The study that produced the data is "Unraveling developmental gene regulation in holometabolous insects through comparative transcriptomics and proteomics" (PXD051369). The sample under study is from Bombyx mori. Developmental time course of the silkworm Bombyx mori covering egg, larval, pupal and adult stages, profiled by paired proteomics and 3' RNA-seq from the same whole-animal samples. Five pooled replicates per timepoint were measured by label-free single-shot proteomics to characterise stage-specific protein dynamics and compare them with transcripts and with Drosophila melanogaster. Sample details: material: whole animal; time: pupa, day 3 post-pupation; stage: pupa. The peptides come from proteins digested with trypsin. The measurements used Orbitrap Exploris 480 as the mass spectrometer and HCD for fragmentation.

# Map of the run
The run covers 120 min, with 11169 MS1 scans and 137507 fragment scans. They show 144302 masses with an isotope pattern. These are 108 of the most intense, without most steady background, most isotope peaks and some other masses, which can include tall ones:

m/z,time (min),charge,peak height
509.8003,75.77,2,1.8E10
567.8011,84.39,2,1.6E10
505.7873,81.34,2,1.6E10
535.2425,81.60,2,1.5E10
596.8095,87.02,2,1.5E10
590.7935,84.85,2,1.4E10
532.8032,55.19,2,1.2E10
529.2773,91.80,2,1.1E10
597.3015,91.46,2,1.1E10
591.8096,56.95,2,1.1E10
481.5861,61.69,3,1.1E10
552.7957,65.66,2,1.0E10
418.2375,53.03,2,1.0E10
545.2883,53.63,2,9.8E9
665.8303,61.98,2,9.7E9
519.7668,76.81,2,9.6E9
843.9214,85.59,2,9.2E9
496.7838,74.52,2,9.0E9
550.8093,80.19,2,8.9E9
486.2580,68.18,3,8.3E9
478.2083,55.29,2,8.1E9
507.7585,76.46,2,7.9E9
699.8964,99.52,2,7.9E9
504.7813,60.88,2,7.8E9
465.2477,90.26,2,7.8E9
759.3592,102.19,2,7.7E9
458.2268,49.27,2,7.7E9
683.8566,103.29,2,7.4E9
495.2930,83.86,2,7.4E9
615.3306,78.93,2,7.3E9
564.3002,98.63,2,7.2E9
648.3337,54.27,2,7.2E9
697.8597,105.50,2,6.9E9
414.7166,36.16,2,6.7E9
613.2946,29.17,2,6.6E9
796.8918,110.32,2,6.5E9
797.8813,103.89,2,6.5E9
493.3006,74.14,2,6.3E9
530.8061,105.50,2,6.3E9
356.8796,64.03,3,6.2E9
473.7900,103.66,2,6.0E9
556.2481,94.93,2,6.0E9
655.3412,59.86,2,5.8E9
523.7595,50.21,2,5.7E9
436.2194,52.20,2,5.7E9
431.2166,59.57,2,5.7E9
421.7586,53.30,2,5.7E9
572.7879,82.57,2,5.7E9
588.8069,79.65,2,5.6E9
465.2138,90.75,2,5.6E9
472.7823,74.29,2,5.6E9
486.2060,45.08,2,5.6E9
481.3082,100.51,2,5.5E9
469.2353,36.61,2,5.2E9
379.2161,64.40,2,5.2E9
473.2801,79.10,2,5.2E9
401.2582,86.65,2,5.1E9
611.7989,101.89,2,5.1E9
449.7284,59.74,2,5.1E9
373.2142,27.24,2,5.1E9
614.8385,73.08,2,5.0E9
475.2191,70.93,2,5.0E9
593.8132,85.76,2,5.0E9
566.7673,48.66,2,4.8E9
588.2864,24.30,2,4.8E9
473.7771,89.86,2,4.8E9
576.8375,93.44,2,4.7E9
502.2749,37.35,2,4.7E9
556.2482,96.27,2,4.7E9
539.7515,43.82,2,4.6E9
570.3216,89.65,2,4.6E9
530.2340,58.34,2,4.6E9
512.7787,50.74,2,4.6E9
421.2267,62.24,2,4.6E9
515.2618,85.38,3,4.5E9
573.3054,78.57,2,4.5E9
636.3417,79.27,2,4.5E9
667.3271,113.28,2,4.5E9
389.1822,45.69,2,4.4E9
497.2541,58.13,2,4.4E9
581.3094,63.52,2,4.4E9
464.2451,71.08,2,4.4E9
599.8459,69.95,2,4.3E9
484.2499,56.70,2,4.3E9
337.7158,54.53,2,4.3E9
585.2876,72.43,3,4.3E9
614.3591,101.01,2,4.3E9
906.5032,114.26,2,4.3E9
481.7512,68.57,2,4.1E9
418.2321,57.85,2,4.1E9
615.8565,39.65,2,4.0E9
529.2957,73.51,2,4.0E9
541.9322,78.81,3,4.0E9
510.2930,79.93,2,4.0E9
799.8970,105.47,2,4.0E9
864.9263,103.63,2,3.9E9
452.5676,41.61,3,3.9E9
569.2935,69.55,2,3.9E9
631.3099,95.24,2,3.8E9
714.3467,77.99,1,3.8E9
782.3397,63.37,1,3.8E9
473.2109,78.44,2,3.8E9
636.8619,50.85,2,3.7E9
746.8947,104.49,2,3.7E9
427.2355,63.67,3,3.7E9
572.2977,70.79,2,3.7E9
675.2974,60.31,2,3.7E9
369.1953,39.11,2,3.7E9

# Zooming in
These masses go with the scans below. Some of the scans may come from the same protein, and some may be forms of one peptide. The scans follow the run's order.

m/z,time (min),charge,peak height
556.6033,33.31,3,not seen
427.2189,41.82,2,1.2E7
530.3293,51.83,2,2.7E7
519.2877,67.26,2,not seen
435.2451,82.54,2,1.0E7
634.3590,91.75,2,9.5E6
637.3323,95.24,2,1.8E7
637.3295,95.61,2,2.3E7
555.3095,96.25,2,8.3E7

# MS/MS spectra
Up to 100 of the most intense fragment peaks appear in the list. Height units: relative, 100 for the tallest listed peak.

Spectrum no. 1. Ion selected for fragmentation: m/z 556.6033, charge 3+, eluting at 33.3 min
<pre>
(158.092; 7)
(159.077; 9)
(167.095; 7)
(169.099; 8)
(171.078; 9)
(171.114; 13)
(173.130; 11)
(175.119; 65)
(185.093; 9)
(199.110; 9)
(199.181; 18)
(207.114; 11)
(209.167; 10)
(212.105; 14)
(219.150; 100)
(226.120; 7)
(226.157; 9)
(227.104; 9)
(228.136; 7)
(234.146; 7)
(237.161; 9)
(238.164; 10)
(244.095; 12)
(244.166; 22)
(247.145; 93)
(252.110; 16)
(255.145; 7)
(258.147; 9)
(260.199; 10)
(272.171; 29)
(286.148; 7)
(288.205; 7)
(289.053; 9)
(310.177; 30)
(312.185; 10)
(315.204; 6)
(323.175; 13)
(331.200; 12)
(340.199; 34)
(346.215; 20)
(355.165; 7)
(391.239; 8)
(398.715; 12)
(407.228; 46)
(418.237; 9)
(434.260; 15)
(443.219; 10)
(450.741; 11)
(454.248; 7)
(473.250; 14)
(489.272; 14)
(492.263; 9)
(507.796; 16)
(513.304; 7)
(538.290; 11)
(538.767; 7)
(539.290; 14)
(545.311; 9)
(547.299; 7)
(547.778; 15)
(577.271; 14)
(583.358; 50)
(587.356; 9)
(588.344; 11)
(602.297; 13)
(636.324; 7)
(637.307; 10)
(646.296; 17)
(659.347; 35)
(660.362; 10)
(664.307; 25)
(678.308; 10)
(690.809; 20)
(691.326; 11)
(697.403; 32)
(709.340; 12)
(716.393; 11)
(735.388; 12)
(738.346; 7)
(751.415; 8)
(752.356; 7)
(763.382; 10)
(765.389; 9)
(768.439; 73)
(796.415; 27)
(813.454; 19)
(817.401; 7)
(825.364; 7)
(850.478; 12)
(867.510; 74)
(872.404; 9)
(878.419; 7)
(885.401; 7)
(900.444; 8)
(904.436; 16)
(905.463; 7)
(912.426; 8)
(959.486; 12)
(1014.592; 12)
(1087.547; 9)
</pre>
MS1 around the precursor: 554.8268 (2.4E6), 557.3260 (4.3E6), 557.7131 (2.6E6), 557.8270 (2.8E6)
Likeliest peptide: HNESIQYHNEIQR
Reliability: 99%
Also possible: n/a
Identified fragments:
175.12 → y1 +R
545.31 → y4 +EIQ
659.35 → y5 +N
796.42 → y6 +H
398.72 → y6++
959.49 → y7 +Y
1087.55 → y8 +Q
252.11 → b2 +HN
709.34 → b6
355.17 → b6++
872.40 → b7 +Y
158.09 → y1-NH3
286.15 → y2-NH3
691.33 → b6-H2O
738.35 → b12-H2O++

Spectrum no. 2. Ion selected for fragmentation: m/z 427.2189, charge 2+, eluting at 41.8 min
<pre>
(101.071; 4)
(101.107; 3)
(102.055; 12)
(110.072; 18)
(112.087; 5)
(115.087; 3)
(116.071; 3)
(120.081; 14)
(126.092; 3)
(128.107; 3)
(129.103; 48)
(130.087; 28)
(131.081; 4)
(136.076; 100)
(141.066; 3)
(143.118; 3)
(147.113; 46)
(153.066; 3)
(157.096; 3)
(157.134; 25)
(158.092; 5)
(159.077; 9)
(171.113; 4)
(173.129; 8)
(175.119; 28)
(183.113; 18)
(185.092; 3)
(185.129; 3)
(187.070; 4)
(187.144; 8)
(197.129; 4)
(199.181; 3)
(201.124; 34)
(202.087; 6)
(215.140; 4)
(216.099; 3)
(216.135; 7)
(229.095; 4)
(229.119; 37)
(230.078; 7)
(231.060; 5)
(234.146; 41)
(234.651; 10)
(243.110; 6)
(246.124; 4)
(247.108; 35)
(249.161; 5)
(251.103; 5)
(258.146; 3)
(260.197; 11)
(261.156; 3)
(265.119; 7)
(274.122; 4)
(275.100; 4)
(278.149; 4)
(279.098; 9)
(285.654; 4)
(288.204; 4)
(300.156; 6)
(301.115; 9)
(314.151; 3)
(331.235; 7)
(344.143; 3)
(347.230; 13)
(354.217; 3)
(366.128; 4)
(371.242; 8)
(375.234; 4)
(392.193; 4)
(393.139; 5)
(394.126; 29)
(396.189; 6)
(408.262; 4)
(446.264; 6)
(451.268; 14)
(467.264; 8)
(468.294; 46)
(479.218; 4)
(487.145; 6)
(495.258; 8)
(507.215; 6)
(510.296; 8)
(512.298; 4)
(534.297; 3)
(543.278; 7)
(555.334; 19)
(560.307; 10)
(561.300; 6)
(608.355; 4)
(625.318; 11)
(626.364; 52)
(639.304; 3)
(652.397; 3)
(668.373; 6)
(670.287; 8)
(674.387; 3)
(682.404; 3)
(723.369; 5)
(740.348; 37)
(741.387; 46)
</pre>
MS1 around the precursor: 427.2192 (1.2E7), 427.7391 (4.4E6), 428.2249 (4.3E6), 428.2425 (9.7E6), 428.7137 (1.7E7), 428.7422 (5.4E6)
Likeliest peptide: IDDYISK
Reliability: 99%
Also possible: n/a
Identified fragments:
147.11 → y1 +K
234.15 → y2 +S
347.23 → y3 +I
510.30 → y4 +Y
625.32 → y5 +D
740.35 → y6 +D
229.12 → b2 +ID
344.14 → b3 +D
507.22 → b4 +Y
129.10 → y1-H2O
130.09 → y1-NH3
216.14 → y2-H2O
201.12 → a2
479.22 → a4
394.13 → internal DDY
101.11 → Imm-K
136.08 → Imm-Y

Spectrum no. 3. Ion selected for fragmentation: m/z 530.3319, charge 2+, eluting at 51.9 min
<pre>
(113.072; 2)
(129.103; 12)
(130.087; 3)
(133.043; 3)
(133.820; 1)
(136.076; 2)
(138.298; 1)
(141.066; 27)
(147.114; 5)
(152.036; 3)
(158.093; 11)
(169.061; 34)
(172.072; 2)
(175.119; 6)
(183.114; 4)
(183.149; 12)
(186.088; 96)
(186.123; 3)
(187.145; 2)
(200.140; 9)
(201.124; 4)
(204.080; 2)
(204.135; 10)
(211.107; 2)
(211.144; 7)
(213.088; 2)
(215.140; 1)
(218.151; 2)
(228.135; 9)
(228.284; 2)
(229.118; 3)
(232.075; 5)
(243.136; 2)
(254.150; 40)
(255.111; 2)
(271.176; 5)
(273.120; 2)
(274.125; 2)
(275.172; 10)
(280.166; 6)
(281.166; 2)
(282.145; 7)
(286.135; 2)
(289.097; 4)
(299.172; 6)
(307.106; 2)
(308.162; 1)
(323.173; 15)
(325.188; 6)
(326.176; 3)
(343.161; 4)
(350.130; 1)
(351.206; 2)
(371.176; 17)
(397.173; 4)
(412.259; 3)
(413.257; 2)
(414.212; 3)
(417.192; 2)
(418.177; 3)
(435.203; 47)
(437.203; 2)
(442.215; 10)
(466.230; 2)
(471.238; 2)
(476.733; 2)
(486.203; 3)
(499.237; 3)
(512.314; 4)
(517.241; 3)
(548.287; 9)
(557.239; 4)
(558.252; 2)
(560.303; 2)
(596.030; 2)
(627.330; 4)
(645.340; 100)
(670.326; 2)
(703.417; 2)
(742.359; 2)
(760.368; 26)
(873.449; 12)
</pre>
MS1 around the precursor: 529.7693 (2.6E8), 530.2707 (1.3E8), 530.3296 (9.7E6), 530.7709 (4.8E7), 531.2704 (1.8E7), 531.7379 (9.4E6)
Likeliest peptide: no confident match
Seems to contain ions of: ANLDPIC[Carbamidomethyl]AGK, charge 2, m/z 529.77; its peaks: y1 147.11, b2 186.09, y2 204.14, y3 275.17, b3 299.17, y4 435.20, y5 548.29, y6 645.34, y7 760.37, y8 873.45

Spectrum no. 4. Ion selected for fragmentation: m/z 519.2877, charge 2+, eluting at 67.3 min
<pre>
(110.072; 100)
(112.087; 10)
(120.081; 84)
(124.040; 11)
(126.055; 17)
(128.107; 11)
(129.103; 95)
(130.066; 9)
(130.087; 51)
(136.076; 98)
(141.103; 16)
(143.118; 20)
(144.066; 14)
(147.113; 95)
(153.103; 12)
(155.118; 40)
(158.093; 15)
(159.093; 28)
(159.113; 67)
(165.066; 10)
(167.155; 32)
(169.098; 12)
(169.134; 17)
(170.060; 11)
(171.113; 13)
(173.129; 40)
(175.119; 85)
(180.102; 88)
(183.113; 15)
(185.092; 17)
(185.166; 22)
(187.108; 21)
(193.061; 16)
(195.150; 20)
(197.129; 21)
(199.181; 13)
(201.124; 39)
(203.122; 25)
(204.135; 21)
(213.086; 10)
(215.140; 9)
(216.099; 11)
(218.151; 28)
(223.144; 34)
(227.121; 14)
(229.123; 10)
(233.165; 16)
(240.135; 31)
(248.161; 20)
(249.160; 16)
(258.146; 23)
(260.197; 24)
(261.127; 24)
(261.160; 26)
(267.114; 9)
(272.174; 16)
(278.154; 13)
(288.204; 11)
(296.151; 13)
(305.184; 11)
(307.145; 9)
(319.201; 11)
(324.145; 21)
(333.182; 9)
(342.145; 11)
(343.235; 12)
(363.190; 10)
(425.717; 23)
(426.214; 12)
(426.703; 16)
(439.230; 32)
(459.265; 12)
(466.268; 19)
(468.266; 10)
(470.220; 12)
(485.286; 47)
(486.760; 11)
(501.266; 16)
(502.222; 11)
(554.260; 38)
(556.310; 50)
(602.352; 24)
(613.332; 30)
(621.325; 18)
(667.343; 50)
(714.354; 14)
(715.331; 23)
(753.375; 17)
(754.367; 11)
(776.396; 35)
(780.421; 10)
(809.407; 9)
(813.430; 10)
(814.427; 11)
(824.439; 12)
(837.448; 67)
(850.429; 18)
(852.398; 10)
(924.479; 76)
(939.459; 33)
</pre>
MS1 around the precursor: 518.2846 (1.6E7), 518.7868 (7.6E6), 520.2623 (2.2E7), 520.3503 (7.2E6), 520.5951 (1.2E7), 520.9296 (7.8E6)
Likeliest peptide: LSGLIDTYR
Reliability: 99%
Also possible: n/a
Identified fragments:
175.12 → y1 +R
439.23 → y3 +TY
554.26 → y4 +D
667.34 → y5 +I
780.42 → y6 +L
837.45 → y7 +G
924.48 → y8 +S
201.12 → b2 +LS
258.15 → b3 +G
158.09 → y1-NH3
183.11 → b2-H2O
240.14 → b3-H2O
173.13 → a2
112.09 → Imm-R-NH3
136.08 → Imm-Y

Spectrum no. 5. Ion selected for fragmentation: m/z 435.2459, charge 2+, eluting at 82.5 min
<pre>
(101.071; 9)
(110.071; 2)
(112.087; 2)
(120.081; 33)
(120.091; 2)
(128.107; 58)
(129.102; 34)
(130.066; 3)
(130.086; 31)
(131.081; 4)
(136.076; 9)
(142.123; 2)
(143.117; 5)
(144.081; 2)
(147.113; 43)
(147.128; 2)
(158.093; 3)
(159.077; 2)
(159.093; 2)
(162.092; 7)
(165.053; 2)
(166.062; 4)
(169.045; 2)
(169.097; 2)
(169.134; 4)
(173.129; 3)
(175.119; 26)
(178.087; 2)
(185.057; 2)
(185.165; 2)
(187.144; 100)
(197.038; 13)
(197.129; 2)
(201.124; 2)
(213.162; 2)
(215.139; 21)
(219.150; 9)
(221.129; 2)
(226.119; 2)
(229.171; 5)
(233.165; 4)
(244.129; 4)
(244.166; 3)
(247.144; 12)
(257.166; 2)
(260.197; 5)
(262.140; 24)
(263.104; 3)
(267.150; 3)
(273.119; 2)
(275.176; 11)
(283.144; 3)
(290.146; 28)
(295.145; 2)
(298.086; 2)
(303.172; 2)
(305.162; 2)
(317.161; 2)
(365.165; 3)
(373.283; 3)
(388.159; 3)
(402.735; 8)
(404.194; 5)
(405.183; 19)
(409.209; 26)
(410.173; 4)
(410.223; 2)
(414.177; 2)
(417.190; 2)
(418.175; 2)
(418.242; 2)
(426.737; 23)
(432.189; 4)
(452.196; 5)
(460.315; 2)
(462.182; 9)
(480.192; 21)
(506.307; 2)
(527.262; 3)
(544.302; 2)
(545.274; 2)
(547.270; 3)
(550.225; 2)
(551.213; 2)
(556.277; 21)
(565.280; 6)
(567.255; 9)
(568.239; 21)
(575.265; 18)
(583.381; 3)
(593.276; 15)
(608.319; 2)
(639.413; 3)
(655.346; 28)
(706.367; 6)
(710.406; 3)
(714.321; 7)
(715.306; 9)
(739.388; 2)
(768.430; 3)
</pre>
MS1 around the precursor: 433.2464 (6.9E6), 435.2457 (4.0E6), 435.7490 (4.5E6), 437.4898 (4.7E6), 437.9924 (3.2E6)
Likeliest peptide: TLVFFDK
Reliability: 90%
Also possible: n/a
Identified fragments:
147.11 → y1 +K
262.14 → y2 +D
409.21 → y3 +F
556.28 → y4 +F
655.35 → y5 +V
768.43 → y6 +L
215.14 → b2 +TL
129.10 → y1-H2O
130.09 → y1-NH3
244.13 → y2-H2O
197.13 → b2-H2O
187.14 → a2
185.17 → internal LV-CO
213.16 → internal LV
219.15 → internal VF-CO
247.14 → internal VF
263.10 → internal FD
267.15 → internal FF-CO
295.15 → internal FF
410.17 → internal FFD
120.08 → Imm-F

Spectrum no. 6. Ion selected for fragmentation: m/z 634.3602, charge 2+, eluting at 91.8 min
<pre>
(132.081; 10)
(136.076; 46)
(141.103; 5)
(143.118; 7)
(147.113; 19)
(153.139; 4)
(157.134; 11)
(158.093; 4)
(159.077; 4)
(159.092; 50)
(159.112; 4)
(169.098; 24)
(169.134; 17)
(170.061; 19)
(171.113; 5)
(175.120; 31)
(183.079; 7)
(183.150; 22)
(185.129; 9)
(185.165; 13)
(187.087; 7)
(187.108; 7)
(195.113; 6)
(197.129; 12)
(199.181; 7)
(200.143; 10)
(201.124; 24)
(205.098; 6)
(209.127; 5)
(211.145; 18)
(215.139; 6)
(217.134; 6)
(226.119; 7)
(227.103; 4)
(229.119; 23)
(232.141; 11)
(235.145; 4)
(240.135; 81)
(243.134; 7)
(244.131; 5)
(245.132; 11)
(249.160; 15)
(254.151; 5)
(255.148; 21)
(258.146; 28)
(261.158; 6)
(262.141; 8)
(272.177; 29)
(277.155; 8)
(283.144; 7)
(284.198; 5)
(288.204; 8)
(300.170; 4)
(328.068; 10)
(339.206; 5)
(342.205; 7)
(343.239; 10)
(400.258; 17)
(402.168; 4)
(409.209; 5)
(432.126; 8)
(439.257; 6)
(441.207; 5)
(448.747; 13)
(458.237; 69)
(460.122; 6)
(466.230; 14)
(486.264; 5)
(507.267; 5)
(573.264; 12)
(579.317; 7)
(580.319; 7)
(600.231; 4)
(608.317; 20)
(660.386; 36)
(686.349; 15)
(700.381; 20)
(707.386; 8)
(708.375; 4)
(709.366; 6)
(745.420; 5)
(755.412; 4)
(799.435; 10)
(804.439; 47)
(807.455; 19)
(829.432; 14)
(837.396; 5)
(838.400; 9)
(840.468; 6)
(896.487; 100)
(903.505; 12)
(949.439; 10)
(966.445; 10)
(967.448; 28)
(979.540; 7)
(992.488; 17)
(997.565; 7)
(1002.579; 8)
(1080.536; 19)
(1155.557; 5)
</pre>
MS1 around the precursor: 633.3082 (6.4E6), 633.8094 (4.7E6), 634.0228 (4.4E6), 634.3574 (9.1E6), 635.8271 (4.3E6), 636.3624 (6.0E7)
Likeliest peptide: VSALPLIDPEGR isolated at M+1
Reliability: 99%
Also possible: n/a
Identified fragments:
175.12 → y1 +R
232.14 → y2 +G
458.24 → y4 +PE
573.26 → y5 +D
686.35 → y6 +I
799.44 → y7 +L
896.49 → y8 +P
448.75 → y8++
187.11 → b2 +VS
258.15 → b3 +A
158.09 → y1-NH3
441.21 → y4-NH3
169.10 → b2-H2O
240.14 → b3-H2O
159.11 → a2
342.21 → internal LID
439.26 → internal PLID

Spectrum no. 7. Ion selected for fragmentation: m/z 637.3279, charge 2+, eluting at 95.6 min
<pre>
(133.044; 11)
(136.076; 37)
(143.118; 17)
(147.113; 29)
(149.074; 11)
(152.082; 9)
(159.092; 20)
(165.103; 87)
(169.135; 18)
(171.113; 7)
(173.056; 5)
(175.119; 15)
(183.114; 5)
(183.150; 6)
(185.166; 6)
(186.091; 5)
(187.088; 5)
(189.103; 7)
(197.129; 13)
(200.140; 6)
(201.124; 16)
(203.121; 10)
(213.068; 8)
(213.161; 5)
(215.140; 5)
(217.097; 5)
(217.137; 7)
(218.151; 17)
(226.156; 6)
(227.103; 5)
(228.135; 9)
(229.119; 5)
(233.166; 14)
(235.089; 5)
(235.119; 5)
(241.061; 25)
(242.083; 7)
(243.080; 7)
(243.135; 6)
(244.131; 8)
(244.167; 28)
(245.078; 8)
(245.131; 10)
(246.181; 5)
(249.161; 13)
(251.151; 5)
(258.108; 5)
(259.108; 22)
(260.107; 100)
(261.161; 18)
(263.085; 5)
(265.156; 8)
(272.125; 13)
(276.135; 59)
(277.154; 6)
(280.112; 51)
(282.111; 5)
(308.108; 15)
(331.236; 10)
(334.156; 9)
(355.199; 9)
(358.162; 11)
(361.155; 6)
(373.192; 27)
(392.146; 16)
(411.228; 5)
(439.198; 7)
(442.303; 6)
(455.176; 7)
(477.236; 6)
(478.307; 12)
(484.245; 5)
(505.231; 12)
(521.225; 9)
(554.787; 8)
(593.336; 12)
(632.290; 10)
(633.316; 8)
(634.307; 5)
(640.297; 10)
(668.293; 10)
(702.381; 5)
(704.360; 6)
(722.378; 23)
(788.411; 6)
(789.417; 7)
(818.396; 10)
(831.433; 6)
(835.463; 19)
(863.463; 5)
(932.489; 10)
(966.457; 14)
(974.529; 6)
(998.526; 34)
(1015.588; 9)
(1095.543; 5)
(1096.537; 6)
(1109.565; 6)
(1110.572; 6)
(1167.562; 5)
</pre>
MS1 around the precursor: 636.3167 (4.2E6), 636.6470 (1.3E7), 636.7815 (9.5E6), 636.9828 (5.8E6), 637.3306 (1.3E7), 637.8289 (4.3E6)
Likeliest peptide: FQYIEDFIAK
Reliability: 99%
Also possible: n/a
Identified fragments:
147.11 → y1 +K
218.15 → y2 +A
331.24 → y3 +I
478.31 → y4 +F
593.34 → y5 +D
722.38 → y6 +E
835.46 → y7 +I
998.53 → y8 +Y
276.14 → b2 +FQ
439.20 → b3 +Y
200.14 → y2-H2O
201.12 → y2-NH3
704.36 → y6-H2O
1109.57 → y9-NH3
554.79 → y9-H2O++
259.11 → b2-NH3
358.16 → internal IED
392.15 → internal EDF
505.23 → internal IEDF
521.23 → internal YIED
136.08 → Imm-Y
1110.57 → y9-NH3 13C

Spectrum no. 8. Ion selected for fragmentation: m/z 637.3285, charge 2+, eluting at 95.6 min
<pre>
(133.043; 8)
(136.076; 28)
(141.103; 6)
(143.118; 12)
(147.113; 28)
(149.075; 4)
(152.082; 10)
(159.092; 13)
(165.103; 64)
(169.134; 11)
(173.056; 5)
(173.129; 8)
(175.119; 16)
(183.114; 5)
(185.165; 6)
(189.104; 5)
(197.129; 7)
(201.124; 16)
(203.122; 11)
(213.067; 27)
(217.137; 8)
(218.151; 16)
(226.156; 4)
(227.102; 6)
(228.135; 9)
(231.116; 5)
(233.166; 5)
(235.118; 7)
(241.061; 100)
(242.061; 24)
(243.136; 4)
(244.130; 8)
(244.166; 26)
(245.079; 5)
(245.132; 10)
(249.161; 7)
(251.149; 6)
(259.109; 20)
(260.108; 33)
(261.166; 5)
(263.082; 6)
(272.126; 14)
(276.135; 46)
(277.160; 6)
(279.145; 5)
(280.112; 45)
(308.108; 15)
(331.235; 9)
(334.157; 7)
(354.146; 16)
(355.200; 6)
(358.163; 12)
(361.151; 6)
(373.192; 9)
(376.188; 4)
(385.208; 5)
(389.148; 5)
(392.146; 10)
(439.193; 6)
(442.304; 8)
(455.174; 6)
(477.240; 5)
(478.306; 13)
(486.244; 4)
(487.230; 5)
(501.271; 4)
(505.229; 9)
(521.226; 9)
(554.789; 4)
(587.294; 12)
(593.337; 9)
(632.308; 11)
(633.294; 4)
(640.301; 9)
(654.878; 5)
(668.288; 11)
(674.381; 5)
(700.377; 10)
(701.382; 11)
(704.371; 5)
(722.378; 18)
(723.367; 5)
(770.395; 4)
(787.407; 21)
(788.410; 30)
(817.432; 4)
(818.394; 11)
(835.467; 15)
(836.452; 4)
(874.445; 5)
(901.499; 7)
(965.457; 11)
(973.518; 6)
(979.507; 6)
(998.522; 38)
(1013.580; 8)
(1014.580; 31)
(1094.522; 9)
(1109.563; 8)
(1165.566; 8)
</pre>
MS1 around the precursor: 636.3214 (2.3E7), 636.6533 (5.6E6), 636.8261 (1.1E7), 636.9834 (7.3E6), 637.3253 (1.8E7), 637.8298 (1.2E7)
The same precursor as scan 7 and at about the same time. Shared peaks include scan 7's y1, y2, y3, y4, y5, y6, y7 and y8.
Likeliest peptide: FQYIEDFIAK
Reliability: 99%
Also possible: n/a
Identified fragments:
147.11 → y1 +K
218.15 → y2 +A
331.24 → y3 +I
478.31 → y4 +F
593.34 → y5 +D
722.38 → y6 +E
835.47 → y7 +I
998.52 → y8 +Y
276.14 → b2 +FQ
439.19 → b3 +Y
201.12 → y2-NH3
704.37 → y6-H2O
1109.56 → y9-NH3
554.79 → y9-H2O++
259.11 → b2-NH3
358.16 → internal IED
376.19 → internal DFI
392.15 → internal EDF
505.23 → internal IEDF
521.23 → internal YIED
136.08 → Imm-Y
Apparently also in the isolation window: C[Carbamidomethyl]FFWMQEPK, charge 2, m/z 636.78; its peaks: y2 244.17, b2 308.11, b3 455.17, y4 501.27, y5 632.31, y6 818.39, y7 965.46

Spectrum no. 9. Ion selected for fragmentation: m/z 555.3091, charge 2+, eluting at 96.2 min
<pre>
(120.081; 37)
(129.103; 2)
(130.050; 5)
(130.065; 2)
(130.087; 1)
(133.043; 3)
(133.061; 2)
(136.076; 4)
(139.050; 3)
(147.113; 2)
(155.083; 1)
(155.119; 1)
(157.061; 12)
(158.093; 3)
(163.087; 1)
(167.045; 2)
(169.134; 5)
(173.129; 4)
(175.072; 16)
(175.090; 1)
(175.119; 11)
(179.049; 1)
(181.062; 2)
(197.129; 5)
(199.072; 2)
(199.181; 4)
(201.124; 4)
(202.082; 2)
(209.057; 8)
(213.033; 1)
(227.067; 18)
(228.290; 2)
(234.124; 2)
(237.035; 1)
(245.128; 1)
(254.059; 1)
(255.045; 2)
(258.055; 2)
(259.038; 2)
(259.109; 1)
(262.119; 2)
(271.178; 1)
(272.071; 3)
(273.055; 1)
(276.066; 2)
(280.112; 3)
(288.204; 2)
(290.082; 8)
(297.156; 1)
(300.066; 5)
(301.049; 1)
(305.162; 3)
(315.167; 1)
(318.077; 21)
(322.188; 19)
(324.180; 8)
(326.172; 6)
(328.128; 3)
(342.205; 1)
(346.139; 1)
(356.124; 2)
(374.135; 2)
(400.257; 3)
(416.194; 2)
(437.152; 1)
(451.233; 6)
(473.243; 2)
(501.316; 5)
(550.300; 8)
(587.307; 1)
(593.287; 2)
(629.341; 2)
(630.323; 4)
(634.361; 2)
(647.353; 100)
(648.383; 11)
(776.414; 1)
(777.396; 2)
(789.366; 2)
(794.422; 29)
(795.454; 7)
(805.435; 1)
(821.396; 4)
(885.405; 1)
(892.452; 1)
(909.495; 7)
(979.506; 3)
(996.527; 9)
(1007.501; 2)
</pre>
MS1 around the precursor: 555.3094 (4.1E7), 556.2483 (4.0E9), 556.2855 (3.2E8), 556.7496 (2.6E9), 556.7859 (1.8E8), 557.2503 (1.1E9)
Likeliest peptide: LSNFFNVIR
Reliability: 99%
Also possible: n/a
Identified fragments:
175.12 → y1 +R
288.20 → y2 +I
501.32 → y4 +NV
648.38 → y5 +F
795.45 → y6 +F
909.50 → y7 +N
996.53 → y8 +S
201.12 → b2 +LS
315.17 → b3 +N
158.09 → y1-NH3
271.18 → y2-NH3
979.51 → y8-NH3
297.16 → b3-H2O
173.13 → a2
120.08 → Imm-F

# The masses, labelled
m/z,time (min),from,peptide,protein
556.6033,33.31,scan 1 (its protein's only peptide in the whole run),HNESIQYHNEIQR,GRIP domain-containing protein (A0A8R2M897) (rests on one peptide)
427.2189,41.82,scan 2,IDDYISK,Peptidase S1 domain-containing protein (A0A8R2GAC0)
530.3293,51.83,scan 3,unknown,-
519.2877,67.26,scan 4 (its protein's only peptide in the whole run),LSGLIDTYR,SCRB1 (rests on one peptide)
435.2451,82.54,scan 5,TLVFFDK,Peptidase S1 domain-containing protein (A0A8R2GAC0)
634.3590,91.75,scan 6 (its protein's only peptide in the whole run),VSALPLIDPEGR isolated at M+1,CBS domain-containing protein (A0A8R2RDB9) (rests on one peptide)
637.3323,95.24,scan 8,FQYIEDFIAK,Peptidase S1 domain-containing protein (A0A8R2GAC0)
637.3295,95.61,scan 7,FQYIEDFIAK,Peptidase S1 domain-containing protein (A0A8R2GAC0)
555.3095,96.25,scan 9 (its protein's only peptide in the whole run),LSNFFNVIR,NADH dehydrogenase [ubiquinone] 1 alpha subcomplex subunit 12 (A0A8R2AHP5) (rests on one peptide)

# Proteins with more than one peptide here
- Scans 2, 5, 7 and 8: 3 peptides of Peptidase S1 domain-containing protein (A0A8R2GAC0). These scans cover residues 287-293, 523-532 and 907-913 of its 1548 residues.